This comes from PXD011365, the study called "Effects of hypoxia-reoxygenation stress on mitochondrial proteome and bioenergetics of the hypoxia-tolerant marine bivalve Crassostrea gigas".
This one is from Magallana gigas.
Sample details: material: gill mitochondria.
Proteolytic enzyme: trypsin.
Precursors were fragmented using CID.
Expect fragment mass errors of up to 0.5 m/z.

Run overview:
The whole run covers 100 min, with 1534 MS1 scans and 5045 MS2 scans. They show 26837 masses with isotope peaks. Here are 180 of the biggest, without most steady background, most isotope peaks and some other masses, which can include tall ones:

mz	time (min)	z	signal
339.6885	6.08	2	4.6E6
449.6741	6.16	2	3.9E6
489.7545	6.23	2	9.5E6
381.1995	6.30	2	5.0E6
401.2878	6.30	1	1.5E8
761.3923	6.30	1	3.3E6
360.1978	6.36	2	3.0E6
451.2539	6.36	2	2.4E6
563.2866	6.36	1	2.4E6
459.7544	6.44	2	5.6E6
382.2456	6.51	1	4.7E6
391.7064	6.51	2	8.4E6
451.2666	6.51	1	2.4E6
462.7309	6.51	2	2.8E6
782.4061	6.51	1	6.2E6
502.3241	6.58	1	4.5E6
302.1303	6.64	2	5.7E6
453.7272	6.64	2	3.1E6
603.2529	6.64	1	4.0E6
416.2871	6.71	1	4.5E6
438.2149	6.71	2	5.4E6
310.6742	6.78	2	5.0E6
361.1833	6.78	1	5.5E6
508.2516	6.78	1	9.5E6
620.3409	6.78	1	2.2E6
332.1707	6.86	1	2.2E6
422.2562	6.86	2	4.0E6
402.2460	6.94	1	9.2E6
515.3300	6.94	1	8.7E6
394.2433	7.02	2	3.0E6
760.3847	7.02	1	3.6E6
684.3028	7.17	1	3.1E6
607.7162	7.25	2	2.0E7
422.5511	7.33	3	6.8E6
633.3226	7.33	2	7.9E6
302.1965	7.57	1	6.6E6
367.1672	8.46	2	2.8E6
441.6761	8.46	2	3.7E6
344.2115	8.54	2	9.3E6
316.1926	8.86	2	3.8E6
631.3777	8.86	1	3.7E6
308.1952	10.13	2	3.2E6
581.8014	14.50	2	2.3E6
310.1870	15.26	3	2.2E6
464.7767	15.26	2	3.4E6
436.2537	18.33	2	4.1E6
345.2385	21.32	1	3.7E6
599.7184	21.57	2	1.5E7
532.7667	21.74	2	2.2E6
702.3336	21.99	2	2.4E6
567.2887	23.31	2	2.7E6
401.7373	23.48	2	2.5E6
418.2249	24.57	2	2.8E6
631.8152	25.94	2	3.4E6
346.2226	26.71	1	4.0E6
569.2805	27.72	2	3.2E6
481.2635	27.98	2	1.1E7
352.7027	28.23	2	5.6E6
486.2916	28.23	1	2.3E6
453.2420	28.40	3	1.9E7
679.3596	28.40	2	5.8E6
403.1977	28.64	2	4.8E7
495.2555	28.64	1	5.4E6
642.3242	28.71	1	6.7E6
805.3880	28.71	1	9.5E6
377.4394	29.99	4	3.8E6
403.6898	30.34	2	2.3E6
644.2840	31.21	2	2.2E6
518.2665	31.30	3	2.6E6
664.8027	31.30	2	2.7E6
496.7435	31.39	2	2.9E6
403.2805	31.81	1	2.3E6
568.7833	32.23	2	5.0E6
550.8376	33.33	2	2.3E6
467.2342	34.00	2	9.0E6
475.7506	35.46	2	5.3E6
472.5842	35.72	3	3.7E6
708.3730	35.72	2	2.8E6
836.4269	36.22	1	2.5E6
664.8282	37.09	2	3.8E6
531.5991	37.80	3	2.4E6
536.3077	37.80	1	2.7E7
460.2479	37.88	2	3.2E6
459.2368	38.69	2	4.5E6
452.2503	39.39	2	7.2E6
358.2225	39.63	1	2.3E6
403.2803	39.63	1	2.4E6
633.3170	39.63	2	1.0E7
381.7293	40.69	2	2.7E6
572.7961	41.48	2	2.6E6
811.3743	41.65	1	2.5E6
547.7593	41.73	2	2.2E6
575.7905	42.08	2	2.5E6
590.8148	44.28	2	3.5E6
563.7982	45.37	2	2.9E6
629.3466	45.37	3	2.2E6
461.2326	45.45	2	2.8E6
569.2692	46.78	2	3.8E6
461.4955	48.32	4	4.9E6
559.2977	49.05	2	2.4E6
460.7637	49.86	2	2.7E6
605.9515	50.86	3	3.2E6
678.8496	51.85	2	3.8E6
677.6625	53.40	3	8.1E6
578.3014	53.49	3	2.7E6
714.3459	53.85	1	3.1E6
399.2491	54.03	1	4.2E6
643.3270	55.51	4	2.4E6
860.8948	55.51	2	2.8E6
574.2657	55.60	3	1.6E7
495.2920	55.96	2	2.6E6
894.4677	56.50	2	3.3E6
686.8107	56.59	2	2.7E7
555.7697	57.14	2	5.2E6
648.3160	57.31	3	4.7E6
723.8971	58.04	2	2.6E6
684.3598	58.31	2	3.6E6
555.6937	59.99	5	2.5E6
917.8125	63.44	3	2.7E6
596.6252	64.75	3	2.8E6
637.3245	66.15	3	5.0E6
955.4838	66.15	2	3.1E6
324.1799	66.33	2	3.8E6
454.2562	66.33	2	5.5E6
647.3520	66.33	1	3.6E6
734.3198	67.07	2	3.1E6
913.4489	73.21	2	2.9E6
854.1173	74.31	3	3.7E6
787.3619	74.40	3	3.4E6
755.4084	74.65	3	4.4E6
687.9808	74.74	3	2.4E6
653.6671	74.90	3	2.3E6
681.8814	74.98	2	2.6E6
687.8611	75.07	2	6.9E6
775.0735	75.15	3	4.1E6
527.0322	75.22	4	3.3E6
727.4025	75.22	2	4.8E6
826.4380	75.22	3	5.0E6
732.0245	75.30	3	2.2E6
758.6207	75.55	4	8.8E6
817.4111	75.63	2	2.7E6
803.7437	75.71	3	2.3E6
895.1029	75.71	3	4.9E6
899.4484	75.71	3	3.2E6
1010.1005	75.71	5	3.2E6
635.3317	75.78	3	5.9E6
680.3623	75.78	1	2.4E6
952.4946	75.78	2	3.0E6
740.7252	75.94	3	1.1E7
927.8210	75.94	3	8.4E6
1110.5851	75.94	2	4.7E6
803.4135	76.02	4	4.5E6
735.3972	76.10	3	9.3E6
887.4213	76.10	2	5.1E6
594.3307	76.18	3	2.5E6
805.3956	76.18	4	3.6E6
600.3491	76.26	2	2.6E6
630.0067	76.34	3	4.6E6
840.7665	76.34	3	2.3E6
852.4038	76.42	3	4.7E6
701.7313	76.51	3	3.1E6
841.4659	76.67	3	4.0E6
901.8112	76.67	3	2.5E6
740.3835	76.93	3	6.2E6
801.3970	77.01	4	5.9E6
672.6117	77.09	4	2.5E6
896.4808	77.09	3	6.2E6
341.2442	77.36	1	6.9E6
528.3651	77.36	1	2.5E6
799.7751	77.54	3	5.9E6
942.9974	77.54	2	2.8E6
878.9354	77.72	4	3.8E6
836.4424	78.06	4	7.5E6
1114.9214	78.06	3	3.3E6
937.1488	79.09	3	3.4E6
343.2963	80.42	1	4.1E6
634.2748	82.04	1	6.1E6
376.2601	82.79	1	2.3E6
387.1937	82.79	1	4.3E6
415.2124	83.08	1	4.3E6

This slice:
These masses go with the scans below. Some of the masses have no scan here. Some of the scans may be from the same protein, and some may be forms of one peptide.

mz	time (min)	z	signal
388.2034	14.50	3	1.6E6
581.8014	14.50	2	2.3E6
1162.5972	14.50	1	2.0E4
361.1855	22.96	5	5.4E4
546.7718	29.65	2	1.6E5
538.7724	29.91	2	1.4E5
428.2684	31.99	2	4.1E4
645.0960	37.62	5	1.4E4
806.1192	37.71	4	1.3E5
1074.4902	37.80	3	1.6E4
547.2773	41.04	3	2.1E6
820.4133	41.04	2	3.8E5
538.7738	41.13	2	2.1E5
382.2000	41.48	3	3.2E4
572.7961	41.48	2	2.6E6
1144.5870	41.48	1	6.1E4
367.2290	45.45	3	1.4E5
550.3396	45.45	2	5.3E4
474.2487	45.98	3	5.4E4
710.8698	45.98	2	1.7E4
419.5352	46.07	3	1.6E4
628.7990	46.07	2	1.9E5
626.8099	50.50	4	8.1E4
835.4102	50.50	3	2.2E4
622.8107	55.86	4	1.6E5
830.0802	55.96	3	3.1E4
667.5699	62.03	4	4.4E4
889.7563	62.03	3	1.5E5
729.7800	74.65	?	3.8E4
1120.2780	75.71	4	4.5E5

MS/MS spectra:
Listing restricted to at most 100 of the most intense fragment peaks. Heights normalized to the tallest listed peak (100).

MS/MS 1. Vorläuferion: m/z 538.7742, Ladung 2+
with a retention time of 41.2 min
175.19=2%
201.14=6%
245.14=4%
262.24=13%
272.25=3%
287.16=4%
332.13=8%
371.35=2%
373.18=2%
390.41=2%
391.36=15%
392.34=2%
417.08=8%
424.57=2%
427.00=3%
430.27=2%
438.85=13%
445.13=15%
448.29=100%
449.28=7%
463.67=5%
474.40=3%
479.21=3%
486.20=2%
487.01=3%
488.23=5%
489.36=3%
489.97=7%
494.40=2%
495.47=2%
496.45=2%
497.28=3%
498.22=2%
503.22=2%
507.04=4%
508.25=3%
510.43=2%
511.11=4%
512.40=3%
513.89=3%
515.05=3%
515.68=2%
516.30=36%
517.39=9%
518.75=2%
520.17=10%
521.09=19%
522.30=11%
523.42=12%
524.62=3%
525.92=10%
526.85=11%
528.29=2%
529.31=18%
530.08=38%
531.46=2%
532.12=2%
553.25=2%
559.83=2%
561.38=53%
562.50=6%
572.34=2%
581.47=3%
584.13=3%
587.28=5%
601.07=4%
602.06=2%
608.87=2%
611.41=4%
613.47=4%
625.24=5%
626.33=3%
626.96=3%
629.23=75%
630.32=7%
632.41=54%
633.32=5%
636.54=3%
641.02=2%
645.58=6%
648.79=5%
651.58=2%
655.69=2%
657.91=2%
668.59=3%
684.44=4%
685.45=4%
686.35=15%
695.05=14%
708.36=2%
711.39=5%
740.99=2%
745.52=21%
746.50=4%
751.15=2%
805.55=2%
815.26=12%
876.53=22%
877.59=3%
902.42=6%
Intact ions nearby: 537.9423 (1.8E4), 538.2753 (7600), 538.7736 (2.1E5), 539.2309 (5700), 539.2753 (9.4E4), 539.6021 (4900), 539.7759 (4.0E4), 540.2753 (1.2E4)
Possible sequences:
  AEMLAIGESR | firm, 99%
From: Uncharacterized protein (A0A8W8I6S5, Magallana gigas)
Marked peaks: y1 = 175.19, b2 = 201.14, y2-NH3 = 245.14, y2 = 262.24, b3 = 332.13, y3 = 391.36, y3+i = 392.34, y8(2+) = 438.85, b4 = 445.13, y4 = 448.29, y4+i = 449.28, b5 = 516.30, b5+i = 517.39, parent-H2O(2+) = 530.08, y5 = 561.38, y5+i = 562.50, b6-H2O = 611.41, b6 = 629.23, b6+i = 630.32, y6 = 632.41, y6+i = 633.32, b7 = 686.35, y7 = 745.52, y7+i = 746.50, y8 = 876.53, y8+i = 877.59, b9 = 902.42

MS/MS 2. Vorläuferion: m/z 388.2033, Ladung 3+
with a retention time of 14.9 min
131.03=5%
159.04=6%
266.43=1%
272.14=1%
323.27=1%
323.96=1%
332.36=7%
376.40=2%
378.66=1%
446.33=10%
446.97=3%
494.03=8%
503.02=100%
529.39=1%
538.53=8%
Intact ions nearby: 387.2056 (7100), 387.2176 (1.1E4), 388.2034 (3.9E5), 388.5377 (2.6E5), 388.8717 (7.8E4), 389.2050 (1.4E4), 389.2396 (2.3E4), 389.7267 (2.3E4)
Possible sequences:
  SALLDKKDEGS | firm, 99%
From: Glutaredoxin-related protein 5, mitochondrial (A0A8W8HXS3, Magallana gigas)
Marked peaks: a2 = 131.03, b2 = 159.04, b3 = 272.14, y6(2+) = 332.36, y8(2+) = 446.33, y9-H2O(2+) = 494.03, y9(2+) = 503.02, y10(2+) = 538.53

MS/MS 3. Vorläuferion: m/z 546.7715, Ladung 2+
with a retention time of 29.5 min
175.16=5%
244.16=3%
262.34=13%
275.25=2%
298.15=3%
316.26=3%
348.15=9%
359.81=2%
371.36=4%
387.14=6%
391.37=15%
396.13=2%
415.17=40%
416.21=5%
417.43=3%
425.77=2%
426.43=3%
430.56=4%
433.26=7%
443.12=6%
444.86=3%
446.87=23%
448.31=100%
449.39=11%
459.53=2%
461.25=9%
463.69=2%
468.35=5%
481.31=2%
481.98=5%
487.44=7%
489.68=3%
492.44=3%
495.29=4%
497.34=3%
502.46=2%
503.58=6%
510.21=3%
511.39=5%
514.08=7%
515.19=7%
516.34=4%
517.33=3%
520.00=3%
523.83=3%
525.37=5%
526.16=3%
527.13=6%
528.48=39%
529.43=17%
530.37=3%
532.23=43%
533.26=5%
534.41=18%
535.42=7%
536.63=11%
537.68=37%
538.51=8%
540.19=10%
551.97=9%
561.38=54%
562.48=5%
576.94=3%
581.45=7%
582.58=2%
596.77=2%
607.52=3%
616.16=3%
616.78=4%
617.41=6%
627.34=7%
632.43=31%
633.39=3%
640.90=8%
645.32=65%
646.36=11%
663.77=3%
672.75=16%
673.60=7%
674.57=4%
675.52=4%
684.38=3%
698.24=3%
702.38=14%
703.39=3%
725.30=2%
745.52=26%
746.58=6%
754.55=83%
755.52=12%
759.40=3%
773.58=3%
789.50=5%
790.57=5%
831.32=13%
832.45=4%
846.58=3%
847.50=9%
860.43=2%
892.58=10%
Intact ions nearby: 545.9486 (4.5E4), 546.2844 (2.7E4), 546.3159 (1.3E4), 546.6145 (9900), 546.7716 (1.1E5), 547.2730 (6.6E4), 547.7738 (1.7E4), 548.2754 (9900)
Against scan 1, this peptide measures about 15.99 Da heavier. Recurring here: scan 1's y1, y2, y3, y4, y5, y6 and y7. Shifted by that mass: that scan's b3 to 348.15, b4 to 461.25, b5 to 532.23, b6 to 645.32, b7 to 702.38.
Possible sequences:
  AEM(+15.99)LAIGESR | firm, 99%
From: Uncharacterized protein (A0A8W8I6S5, Magallana gigas)
Marked peaks: y1 = 175.16, y2 = 262.34, b3 = 348.15, y3 = 391.37, a4 = 433.26, y8(2+) = 446.87, y4 = 448.31, y4+i = 449.39, b4 = 461.25, b5 = 532.23, b5+i = 533.26, parent-H2O(2+) = 537.68, y5 = 561.38, y5+i = 562.48, b6-H2O = 627.34, y6 = 632.43, y6+i = 633.39, b6 = 645.32, b6+i = 646.36, b7-H2O = 684.38, b7 = 702.38, b7+i = 703.39, y7 = 745.52, y7+i = 746.58, b8 = 831.32, b8+i = 832.45, y8 = 892.58

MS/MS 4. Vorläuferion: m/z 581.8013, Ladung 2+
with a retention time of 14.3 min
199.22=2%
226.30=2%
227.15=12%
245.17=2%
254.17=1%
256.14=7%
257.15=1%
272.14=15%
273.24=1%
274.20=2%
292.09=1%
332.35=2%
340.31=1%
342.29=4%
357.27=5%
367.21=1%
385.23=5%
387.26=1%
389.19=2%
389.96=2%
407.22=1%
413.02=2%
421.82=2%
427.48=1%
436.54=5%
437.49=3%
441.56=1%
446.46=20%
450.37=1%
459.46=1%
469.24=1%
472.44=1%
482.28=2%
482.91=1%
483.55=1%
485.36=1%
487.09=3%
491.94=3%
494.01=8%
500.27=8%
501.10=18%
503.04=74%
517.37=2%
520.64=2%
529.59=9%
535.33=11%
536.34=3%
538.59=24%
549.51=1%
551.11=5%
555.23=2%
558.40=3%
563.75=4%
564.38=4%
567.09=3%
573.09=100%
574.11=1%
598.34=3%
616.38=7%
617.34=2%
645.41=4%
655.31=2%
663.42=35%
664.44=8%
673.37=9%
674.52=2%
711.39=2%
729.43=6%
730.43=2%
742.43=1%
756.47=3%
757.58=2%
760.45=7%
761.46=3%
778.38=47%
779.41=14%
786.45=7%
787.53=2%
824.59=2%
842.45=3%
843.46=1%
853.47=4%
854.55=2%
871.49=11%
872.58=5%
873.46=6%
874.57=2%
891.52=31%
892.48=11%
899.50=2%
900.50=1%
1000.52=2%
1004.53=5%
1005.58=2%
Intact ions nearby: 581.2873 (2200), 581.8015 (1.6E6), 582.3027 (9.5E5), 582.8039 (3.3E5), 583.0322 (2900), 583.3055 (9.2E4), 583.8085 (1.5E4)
Same neutral mass as scan 2, at another charge. The peaks in common include scan 2's b3, y8(2+), y9(2+) and y10(2+).
Possible sequences:
  SALLDKKDEGS | firm, 99%
From: Glutaredoxin-related protein 5, mitochondrial (A0A8W8HXS3, Magallana gigas)
Marked peaks: b3 = 272.14, y3-H2O = 274.20, a4 = 357.27, b4 = 385.23, y8(2+) = 446.46, y9-H2O(2+) = 494.01, b5 = 500.27, y9(2+) = 503.04, b10(2+) or y10-H2O(2+) = 529.59, y5 = 535.33, y5+i = 536.34, y10(2+) = 538.59, parent-H2O(2+) = 573.09, y6-H2O = 645.41, y6 = 663.42, y6+i = 664.44, b7 = 756.47, b7+i = 757.58, y7-H2O = 760.45, y7-H2O+i = 761.46, y7 = 778.38, y7+i = 779.41, b8-H2O = 853.47, b8 = 871.49, b8+i = 872.58, y8-H2O = 873.46, y8-H2O+i = 874.57, y8 = 891.52, y8+i = 892.48, y9 = 1004.53, y9+i = 1005.58

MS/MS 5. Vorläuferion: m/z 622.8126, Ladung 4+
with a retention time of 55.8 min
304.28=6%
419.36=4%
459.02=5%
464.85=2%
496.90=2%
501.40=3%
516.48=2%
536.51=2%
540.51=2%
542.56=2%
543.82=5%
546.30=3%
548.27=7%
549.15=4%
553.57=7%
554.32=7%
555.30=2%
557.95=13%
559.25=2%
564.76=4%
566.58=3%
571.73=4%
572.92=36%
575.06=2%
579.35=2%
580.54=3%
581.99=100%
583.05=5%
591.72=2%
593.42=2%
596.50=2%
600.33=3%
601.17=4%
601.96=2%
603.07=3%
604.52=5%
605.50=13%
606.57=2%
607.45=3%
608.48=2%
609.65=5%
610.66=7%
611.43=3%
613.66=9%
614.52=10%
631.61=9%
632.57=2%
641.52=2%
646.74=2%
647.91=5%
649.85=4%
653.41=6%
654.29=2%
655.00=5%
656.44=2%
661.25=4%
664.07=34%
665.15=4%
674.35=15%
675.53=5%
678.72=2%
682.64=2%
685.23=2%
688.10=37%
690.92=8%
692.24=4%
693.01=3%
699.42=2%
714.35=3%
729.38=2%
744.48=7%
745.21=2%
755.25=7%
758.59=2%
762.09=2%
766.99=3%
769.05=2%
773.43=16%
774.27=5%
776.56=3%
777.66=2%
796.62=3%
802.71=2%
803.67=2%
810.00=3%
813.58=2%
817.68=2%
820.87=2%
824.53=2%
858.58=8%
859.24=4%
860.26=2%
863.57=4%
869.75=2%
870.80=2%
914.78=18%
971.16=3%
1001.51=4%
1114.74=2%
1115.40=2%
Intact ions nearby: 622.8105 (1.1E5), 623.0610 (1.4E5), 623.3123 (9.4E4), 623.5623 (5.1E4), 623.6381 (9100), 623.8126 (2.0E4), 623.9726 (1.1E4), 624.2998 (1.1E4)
Possible sequences:
  VKDTDDVPMILVGNKSDLEDER | firm, 99%
From: small monomeric GTPase (A0A8W8LJN0, Magallana gigas)
Marked peaks: y2 = 304.28, y3 = 419.36, y4 = 548.27, b10(2+) = 557.95, y15(3+) = 572.92, y10(2+) = 581.99, b11-H2O(2+) = 605.50, b11(2+) = 614.52, y11(2+) = 631.61, y5 = 661.25, b12(2+) = 664.07, b6 = 674.35, b6+i = 675.53, y12(2+) = 688.10, b19(3+) = 690.92, y13(2+) = 744.48, b7 = 773.43, b7+i = 774.27, y14(2+) = 810.00, y7 = 863.57, b17(2+) = 914.78, b9 = 1001.51

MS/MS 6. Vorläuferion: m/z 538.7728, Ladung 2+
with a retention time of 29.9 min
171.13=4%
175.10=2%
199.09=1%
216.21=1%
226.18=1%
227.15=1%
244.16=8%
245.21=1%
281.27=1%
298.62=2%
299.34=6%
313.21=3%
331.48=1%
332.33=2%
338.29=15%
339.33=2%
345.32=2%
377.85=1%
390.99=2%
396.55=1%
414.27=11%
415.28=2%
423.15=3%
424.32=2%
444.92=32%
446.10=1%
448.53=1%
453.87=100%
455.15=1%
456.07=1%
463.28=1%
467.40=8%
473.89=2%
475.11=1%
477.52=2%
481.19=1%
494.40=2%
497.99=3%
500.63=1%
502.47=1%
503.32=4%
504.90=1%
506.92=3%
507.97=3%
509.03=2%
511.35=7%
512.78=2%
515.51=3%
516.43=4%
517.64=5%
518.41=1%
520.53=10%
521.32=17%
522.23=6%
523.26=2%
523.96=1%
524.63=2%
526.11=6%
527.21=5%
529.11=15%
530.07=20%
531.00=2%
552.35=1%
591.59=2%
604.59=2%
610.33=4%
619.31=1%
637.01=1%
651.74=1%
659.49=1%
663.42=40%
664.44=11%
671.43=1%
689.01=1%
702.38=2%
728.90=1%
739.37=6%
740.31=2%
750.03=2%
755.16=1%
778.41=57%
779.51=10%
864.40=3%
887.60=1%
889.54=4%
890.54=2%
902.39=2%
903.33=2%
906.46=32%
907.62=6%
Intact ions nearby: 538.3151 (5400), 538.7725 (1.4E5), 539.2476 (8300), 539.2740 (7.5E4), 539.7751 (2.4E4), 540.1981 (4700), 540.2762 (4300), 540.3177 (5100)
Possible sequences:
  AVQDPVEYR | firm, 99%
From: Uncharacterized protein (A0A8W8NL72, Magallana gigas)
Marked peaks: b2 = 171.13, y1 = 175.10, b3 = 299.34, y2 = 338.29, b4 = 414.27, b4+i = 415.28, y7-H2O(2+) = 444.92, y7(2+) = 453.87, y3 = 467.40, y8(2+) = 503.32, b5 = 511.35, parent-H2O(2+) = 530.07, b6 = 610.33, y5 = 663.42, y5+i = 664.44, b7 = 739.37, b7+i = 740.31, y6 = 778.41, y6+i = 779.51, y7-NH3 = 889.54, y7-NH3+i = 890.54, b8 = 902.39, b8+i = 903.33, y7 = 906.46, y7+i = 907.62

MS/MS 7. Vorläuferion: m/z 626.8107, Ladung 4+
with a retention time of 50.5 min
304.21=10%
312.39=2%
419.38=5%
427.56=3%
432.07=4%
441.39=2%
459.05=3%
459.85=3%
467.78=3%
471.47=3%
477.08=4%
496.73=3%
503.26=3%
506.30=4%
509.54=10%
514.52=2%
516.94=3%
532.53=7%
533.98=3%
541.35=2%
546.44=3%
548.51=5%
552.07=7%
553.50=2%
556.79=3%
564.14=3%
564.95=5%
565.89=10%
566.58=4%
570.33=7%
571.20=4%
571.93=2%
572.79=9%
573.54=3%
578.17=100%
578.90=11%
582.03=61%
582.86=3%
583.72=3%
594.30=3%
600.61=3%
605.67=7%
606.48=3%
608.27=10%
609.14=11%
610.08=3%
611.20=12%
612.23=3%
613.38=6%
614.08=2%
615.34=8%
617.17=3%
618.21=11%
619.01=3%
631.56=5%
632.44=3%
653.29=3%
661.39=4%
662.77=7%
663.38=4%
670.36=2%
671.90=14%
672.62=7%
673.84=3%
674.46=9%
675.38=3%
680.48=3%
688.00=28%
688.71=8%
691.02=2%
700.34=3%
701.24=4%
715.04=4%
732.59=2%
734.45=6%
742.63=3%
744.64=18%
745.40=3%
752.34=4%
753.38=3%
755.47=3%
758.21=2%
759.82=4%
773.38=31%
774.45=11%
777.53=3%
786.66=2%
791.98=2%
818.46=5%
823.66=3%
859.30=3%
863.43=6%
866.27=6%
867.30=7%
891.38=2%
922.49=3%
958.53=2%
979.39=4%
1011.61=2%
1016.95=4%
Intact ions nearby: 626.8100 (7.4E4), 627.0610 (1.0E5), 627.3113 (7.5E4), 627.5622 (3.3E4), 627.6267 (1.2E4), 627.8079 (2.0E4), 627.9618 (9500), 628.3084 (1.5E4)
Against scan 5, the neutral mass is about 15.99 Da heavier. Shared peaks include scan 5's b6, b7, y2, y5, y7, y10(2+) and y13(2+). Shifted by that mass, divided by the ion's charge: scan 5's b10(2+) to 565.89, b12(2+) to 671.90, y15(3+) to 578.17.
Possible sequences:
  VKDTDDVPM(+15.99)ILVGNKSDLEDER | firm, 99%
From: small monomeric GTPase (A0A8W8LJN0, Magallana gigas)
Marked peaks: y2 = 304.21, b9(2+) = 509.54, b10(2+) = 565.89, y15(3+) = 578.17, y10(2+) = 582.03, y16(3+) = 611.20, y5 = 661.39, b12(2+) = 671.90, b6 = 674.46, b6+i = 675.38, y12(2+) or y18(3+) = 688.00, y13(2+) = 744.64, b7 = 773.38, b7+i = 774.45, y7 = 863.43

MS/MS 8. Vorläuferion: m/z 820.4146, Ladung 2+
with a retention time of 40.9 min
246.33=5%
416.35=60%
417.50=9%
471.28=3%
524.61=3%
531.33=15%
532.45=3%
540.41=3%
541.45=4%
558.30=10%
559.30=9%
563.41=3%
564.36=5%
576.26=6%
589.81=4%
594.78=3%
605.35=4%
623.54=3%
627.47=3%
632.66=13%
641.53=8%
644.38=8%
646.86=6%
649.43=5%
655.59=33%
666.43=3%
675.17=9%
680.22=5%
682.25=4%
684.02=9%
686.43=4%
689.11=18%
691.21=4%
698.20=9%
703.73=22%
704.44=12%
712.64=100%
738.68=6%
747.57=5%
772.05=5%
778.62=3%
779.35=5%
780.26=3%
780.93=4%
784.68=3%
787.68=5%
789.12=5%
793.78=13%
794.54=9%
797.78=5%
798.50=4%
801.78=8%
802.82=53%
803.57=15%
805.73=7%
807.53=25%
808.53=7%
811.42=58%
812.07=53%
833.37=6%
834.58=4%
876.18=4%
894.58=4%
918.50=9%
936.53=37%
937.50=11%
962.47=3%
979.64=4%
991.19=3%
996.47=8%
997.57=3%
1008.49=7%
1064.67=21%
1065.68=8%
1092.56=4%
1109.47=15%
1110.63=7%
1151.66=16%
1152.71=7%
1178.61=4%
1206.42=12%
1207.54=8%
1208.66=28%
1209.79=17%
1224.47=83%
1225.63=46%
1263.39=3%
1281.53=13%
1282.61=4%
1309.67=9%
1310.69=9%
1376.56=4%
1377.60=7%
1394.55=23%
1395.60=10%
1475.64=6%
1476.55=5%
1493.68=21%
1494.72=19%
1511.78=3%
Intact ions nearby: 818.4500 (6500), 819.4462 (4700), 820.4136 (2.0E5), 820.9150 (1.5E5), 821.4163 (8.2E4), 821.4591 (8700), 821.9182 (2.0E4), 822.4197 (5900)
Possible sequences:
  SENTGSKEYIDGLVK | firm, 99%
From: Glutaredoxin-related protein 5, mitochondrial (A0A8W8HXS3, Magallana gigas)
Marked peaks: y2 = 246.33, y4 = 416.35, y4+i = 417.50, b5-H2O = 471.28, y5 = 531.33, y5+i = 532.45, b6-H2O = 558.30, b6 = 576.26, y6-NH3 = 627.47, b12(2+) = 641.53, y6 = 644.38, y12(2+) = 655.59, b7-H2O = 686.43, b7 = 704.44, y13(2+) = 712.64, y7 = 807.53, y7+i = 808.53, parent-H2O(2+) = 811.42, b8 = 833.37, y8-H2O = 918.50, y8 = 936.53, y8+i = 937.50, b9 = 996.47, b9+i = 997.57, y9 = 1064.67, y9+i = 1065.68, b10-NH3 = 1092.56, b10 = 1109.47, b10+i = 1110.63, y10 = 1151.66, y10+i = 1152.71, y11 = 1208.66, y11+i = 1209.79, b11 = 1224.47, b11+i = 1225.63, b12 = 1281.53, b12+i = 1282.61, y12 = 1309.67, b13-H2O = 1376.56, b13-NH3 = 1377.60, b13 = 1394.55, b13+i = 1395.60, b14-H2O = 1475.64, b14-H2O+i = 1476.55, b14 = 1493.68, b14+i = 1494.72

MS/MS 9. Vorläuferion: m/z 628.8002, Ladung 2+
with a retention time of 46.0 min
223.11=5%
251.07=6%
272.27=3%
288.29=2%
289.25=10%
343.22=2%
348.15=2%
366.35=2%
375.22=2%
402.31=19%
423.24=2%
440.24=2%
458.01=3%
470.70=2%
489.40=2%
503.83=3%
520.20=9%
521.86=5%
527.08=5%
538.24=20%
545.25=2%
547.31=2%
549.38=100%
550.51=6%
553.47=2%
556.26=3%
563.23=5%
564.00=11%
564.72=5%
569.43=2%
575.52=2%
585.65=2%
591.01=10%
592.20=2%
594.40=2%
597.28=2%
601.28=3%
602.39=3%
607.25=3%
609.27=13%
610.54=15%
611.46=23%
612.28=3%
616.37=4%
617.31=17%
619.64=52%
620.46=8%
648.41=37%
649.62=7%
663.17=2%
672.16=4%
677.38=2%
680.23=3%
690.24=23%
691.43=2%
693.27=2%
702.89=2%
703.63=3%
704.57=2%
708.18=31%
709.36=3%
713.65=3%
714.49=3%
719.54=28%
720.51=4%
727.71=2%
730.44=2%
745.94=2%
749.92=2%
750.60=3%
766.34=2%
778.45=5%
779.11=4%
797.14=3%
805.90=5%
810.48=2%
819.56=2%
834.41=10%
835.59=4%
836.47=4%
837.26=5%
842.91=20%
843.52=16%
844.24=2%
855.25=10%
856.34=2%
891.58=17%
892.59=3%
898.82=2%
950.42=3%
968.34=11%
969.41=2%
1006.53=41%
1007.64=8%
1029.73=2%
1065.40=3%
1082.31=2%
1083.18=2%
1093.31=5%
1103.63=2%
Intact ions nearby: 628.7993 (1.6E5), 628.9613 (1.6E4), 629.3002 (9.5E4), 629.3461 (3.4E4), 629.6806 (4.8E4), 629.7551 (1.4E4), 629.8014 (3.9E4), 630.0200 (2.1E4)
Possible sequences:
  YSDGDAVFLNR | firm, 99%
From: Uncharacterized protein (A0A8W8MSD5, Magallana gigas)
Marked peaks: a2 = 223.11, b2 = 251.07, y2-NH3 = 272.27, y2 = 289.25, y3 = 402.31, b4 = 423.24, y9(2+) = 503.83, b5-H2O = 520.20, b5 = 538.24, y4 = 549.38, y4+i = 550.51, b6 = 609.27, parent-H2O(2+) = 619.64, y5 = 648.41, b7-H2O = 690.24, b7-H2O+i = 691.43, b7 = 708.18, b7+i = 709.36, y6 = 719.54, y6+i = 720.51, y7 = 834.41, y7+i = 835.59, b8 = 855.25, b8+i = 856.34, y8 = 891.58, y8+i = 892.59, b9-H2O = 950.42, b9 = 968.34, b9+i = 969.41, y9 = 1006.53, y9+i = 1007.64, b10-NH3 = 1065.40

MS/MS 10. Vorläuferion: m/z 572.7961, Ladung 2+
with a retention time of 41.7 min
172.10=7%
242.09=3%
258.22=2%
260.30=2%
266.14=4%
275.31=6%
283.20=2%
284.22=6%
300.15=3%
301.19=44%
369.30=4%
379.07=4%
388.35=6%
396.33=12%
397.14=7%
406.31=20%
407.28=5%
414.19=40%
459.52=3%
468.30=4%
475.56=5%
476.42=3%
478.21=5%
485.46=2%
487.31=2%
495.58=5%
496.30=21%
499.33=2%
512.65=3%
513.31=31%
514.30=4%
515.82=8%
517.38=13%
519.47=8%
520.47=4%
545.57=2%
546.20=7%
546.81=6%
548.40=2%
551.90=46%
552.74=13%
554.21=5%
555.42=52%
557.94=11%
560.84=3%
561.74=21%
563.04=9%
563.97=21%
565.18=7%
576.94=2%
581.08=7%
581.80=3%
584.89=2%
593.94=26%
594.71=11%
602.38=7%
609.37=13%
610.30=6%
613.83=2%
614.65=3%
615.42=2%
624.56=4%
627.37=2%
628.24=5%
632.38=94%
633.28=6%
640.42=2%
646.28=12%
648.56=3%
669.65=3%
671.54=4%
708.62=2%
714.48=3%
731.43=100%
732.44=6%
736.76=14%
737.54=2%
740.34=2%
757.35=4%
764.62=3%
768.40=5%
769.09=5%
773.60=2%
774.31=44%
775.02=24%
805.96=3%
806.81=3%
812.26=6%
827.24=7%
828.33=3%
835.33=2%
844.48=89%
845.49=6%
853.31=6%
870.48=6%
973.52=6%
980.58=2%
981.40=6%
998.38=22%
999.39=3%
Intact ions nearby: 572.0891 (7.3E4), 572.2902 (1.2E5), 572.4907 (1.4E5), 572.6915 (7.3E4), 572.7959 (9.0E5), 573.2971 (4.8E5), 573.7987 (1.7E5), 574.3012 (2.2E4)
Possible sequences:
  NGELVDELQK | firm, 99%
From: Glutaredoxin-related protein 5, mitochondrial (A0A8W8HXS3, Magallana gigas)
Marked peaks: b2 = 172.10, y2-NH3 = 258.22, y2 = 275.31, b3-H2O = 283.20, b3-NH3 = 284.22, b3 = 301.19, y3 = 388.35, b4-H2O = 396.33, b4 = 414.19, b5-NH3 = 496.30, y4-H2O = 499.33, b5 = 513.31, b5+i = 514.30, y9(2+) = 515.82, y4 = 517.38, parent-H2O(2+) = 563.97, b6 = 628.24, y5 = 632.38, y5+i = 633.28, y6 = 731.43, y6+i = 732.44, b7-NH3 = 740.34, b7 = 757.35, y7 = 844.48, y7+i = 845.49, b8 = 870.48, y8 = 973.52, b9-H2O = 980.58, b9 = 998.38, b9+i = 999.39

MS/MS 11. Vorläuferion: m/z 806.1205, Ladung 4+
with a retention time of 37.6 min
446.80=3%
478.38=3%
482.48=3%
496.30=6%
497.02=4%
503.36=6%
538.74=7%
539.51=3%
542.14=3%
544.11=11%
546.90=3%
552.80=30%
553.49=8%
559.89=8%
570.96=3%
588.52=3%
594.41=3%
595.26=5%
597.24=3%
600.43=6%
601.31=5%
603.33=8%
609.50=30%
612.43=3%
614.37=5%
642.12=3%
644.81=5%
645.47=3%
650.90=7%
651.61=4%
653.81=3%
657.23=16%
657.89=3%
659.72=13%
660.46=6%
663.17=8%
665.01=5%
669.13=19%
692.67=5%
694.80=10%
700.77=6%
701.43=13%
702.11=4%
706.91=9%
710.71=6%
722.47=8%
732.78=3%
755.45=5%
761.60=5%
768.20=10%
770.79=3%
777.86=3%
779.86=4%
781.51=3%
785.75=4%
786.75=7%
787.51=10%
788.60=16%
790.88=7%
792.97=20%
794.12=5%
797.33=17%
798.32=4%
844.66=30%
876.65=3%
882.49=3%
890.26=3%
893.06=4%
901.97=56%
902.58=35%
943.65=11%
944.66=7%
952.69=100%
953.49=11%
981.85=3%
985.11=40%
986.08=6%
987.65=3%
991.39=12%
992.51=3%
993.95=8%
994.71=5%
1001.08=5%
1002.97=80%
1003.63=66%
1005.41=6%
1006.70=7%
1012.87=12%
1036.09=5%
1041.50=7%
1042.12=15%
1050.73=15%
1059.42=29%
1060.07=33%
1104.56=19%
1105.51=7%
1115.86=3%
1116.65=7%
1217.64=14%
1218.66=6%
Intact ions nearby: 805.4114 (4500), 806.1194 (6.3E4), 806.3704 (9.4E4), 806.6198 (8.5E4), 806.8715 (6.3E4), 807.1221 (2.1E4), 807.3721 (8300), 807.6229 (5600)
Possible sequences:
  VSGM(+15.99)SVREEIITTDDEDTSNNNSVSGSHPK | firm, 99%
From: Apextrin C-terminal domain-containing protein (A0A8W8LM76, Magallana gigas)
Marked peaks: b10(2+) = 552.80, b11(2+) = 609.50, y6 = 612.43, y19(3+) = 669.13, y20(3+) = 706.91, y14(2+) = 722.47, b14(2+) = 768.20, y16(2+) = 844.66, y17(2+) = 901.97, y18(2+) = 952.69, b9 = 991.39, b9+i = 992.51, y19(2+) = 1002.97, y20(2+) = 1059.42, b10 = 1104.56, b10+i = 1105.51, b11 = 1217.64, b11+i = 1218.66

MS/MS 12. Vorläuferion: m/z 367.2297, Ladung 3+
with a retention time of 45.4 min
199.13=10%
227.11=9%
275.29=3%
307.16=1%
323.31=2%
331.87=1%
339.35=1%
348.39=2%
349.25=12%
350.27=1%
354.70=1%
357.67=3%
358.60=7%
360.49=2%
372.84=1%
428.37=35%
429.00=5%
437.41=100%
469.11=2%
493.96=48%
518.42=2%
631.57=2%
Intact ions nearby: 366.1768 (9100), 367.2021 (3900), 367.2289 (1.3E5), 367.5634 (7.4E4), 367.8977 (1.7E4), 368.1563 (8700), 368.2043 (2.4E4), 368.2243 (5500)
Possible sequences:
  ILELIDAGKK | firm, 99%
From: Omega-crystallin (A0A8W8I252, Magallana gigas)
Marked peaks: a2 = 199.13, b2 = 227.11, y2 = 275.29, b6(2+) = 349.25, y8-H2O(2+) = 428.37, y8(2+) = 437.41, y9(2+) = 493.96

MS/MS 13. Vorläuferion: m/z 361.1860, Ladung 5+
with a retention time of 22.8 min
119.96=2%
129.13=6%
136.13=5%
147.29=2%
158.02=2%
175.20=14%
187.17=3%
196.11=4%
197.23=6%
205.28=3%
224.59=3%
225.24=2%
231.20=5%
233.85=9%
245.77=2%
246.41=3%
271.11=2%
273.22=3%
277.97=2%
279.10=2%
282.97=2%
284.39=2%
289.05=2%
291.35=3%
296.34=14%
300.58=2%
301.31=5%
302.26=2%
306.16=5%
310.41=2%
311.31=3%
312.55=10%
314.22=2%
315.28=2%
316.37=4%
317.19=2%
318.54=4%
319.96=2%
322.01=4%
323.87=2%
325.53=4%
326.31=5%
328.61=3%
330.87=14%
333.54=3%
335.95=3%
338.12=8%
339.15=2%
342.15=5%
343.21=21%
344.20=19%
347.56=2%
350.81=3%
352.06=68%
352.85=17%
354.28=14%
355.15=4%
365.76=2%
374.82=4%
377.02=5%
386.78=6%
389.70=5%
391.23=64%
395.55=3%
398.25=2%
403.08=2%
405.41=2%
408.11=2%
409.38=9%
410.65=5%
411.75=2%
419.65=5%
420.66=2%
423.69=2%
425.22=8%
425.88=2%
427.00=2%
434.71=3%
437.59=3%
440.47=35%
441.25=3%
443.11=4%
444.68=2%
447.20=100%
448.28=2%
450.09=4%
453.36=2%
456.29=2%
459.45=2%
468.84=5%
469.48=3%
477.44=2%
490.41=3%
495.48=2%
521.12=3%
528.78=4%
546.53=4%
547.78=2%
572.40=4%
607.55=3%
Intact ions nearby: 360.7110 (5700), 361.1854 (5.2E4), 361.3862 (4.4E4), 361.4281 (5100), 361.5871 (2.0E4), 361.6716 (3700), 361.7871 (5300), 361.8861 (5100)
Possible sequences: not identified

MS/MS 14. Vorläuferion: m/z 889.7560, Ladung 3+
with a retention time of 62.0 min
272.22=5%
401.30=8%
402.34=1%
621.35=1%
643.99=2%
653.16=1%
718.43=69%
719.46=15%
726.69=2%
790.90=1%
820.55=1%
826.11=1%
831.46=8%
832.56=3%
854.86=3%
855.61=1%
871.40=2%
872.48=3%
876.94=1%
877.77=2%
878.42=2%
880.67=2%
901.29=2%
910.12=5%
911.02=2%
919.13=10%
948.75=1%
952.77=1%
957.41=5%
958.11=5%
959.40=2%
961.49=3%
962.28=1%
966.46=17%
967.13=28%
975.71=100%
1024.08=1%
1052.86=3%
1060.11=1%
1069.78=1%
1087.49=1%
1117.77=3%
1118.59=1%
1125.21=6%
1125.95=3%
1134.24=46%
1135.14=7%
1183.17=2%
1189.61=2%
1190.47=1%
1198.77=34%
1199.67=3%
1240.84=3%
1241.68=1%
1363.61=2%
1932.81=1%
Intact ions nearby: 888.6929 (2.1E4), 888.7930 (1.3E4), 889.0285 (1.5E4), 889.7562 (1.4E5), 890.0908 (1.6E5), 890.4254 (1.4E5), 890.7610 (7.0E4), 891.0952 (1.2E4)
Possible sequences:
  QHYPEQFSSTVFEQQIPGYEPR | firm, 99%
From: Uncharacterized protein (A0A8W8I6S5, Magallana gigas)
Marked peaks: y2 = 272.22, y3 = 401.30, y3+i = 402.34, b11-H2O(2+) = 643.99, y6 = 718.43, y6+i = 719.46, y7 = 831.46, y7+i = 832.56, b14(2+) = 854.86, b15-H2O(2+) = 910.12, b15(2+) = 919.13, y8 = 959.40, b16-H2O(2+) = 966.46, b16(2+) = 975.71, b18(2+) = 1052.86, b19-H2O(2+) = 1125.21, b19(2+) = 1134.24, b20-H2O(2+) = 1189.61, b20(2+) = 1198.77

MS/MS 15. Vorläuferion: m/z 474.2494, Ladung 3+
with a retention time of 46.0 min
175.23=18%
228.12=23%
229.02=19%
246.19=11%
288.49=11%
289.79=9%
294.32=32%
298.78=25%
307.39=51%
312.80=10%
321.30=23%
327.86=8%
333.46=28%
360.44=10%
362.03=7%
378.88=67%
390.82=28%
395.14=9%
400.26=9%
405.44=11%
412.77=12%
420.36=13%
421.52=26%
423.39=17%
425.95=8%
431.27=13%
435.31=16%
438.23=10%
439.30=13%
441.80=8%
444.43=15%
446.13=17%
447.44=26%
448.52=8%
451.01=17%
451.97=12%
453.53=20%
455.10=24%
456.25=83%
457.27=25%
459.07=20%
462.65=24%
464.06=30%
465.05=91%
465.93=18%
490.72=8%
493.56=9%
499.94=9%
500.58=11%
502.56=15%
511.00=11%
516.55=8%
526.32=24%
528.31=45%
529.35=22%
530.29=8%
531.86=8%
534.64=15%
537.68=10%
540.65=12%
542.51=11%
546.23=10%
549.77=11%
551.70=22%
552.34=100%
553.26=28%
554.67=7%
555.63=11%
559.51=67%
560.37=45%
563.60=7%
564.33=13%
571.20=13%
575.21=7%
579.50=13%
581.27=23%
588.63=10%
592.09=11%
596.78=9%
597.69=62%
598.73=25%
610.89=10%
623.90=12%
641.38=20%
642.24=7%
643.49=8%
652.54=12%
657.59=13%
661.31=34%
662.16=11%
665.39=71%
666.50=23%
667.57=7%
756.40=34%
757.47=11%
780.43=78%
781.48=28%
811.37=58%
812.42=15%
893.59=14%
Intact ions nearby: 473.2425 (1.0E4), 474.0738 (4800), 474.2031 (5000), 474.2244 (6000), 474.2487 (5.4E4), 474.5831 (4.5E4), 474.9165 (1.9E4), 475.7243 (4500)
Possible sequences:
  VKDGQIDIEEFK | firm, 99%
From: Plastin-2 (A0A8W8NS22, Magallana gigas)
Marked peaks: b2 = 228.12, y2 = 294.32, b6(2+) = 321.30, b7(2+) = 378.88, y6(2+) = 390.82, b4 = 400.26, b8(2+) = 435.31, y7(2+) = 447.44, b9(2+) = 499.94, b5 = 528.31, y4 = 552.34, y4+i = 553.26, b10(2+) = 564.33, y10(2+) = 597.69, b6 = 641.38, b6+i = 642.24, y11(2+) = 661.31, y5 = 665.39, y5+i = 666.50, b7 = 756.40, b7+i = 757.47, y6 = 780.43, y6+i = 781.48, y7 = 893.59

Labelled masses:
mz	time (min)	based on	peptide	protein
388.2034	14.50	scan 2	SALLDKKDEGS	Glutaredoxin-related protein 5, mitochondrial (A0A8W8HXS3)
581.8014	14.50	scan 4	SALLDKKDEGS	Glutaredoxin-related protein 5, mitochondrial (A0A8W8HXS3)
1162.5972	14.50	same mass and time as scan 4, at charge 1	SALLDKKDEGS	Glutaredoxin-related protein 5, mitochondrial (A0A8W8HXS3)
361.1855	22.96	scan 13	unassigned	-
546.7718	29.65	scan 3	AEM(+15.99)LAIGESR	Uncharacterized protein (A0A8W8I6S5)
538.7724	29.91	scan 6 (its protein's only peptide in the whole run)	AVQDPVEYR	Uncharacterized protein (A0A8W8NL72) (rests on one peptide)
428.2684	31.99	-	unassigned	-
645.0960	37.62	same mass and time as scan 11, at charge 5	VSGM(+15.99)SVREEIITTDDEDTSNNNSVSGSHPK	Apextrin C-terminal domain-containing protein (A0A8W8LM76)
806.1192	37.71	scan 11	VSGM(+15.99)SVREEIITTDDEDTSNNNSVSGSHPK	Apextrin C-terminal domain-containing protein (A0A8W8LM76)
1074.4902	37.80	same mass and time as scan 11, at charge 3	VSGM(+15.99)SVREEIITTDDEDTSNNNSVSGSHPK	Apextrin C-terminal domain-containing protein (A0A8W8LM76)
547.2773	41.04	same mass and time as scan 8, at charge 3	SENTGSKEYIDGLVK	Glutaredoxin-related protein 5, mitochondrial (A0A8W8HXS3)
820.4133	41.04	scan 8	SENTGSKEYIDGLVK	Glutaredoxin-related protein 5, mitochondrial (A0A8W8HXS3)
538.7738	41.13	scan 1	AEMLAIGESR	Uncharacterized protein (A0A8W8I6S5)
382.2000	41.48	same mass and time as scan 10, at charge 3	NGELVDELQK	Glutaredoxin-related protein 5, mitochondrial (A0A8W8HXS3)
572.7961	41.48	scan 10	NGELVDELQK	Glutaredoxin-related protein 5, mitochondrial (A0A8W8HXS3)
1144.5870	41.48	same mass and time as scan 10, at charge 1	NGELVDELQK	Glutaredoxin-related protein 5, mitochondrial (A0A8W8HXS3)
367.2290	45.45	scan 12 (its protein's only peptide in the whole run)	ILELIDAGKK	Omega-crystallin (A0A8W8I252) (rests on one peptide)
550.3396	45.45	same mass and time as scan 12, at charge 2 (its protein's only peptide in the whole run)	ILELIDAGKK	Omega-crystallin (A0A8W8I252) (rests on one peptide)
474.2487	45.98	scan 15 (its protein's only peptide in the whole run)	VKDGQIDIEEFK	Plastin-2 (A0A8W8NS22) (rests on one peptide)
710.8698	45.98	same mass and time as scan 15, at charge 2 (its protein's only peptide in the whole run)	VKDGQIDIEEFK	Plastin-2 (A0A8W8NS22) (rests on one peptide)
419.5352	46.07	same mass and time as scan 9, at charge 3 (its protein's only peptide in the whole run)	YSDGDAVFLNR	Uncharacterized protein (A0A8W8MSD5) (rests on one peptide)
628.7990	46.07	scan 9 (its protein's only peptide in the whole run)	YSDGDAVFLNR	Uncharacterized protein (A0A8W8MSD5) (rests on one peptide)
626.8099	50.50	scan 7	VKDTDDVPM(+15.99)ILVGNKSDLEDER	small monomeric GTPase (A0A8W8LJN0)
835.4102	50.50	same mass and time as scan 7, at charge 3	VKDTDDVPM(+15.99)ILVGNKSDLEDER	small monomeric GTPase (A0A8W8LJN0)
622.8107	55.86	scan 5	VKDTDDVPMILVGNKSDLEDER	small monomeric GTPase (A0A8W8LJN0)
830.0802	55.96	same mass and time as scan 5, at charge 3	VKDTDDVPMILVGNKSDLEDER	small monomeric GTPase (A0A8W8LJN0)
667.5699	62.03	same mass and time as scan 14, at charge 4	QHYPEQFSSTVFEQQIPGYEPR	Uncharacterized protein (A0A8W8I6S5)
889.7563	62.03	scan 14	QHYPEQFSSTVFEQQIPGYEPR	Uncharacterized protein (A0A8W8I6S5)
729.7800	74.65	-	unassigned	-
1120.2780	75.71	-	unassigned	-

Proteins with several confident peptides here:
- Scans 1, 3 and 14: 2 peptides of Uncharacterized protein (A0A8W8I6S5, Magallana gigas). These scans cover residues 10-19 and 39-60 of its 86 residues.
- Scans 2, 4, 8 and 10: 3 peptides of Glutaredoxin-related protein 5, mitochondrial (A0A8W8HXS3, Magallana gigas). These scans cover residues 27-41, 122-131 and 136-146 of its 146 residues.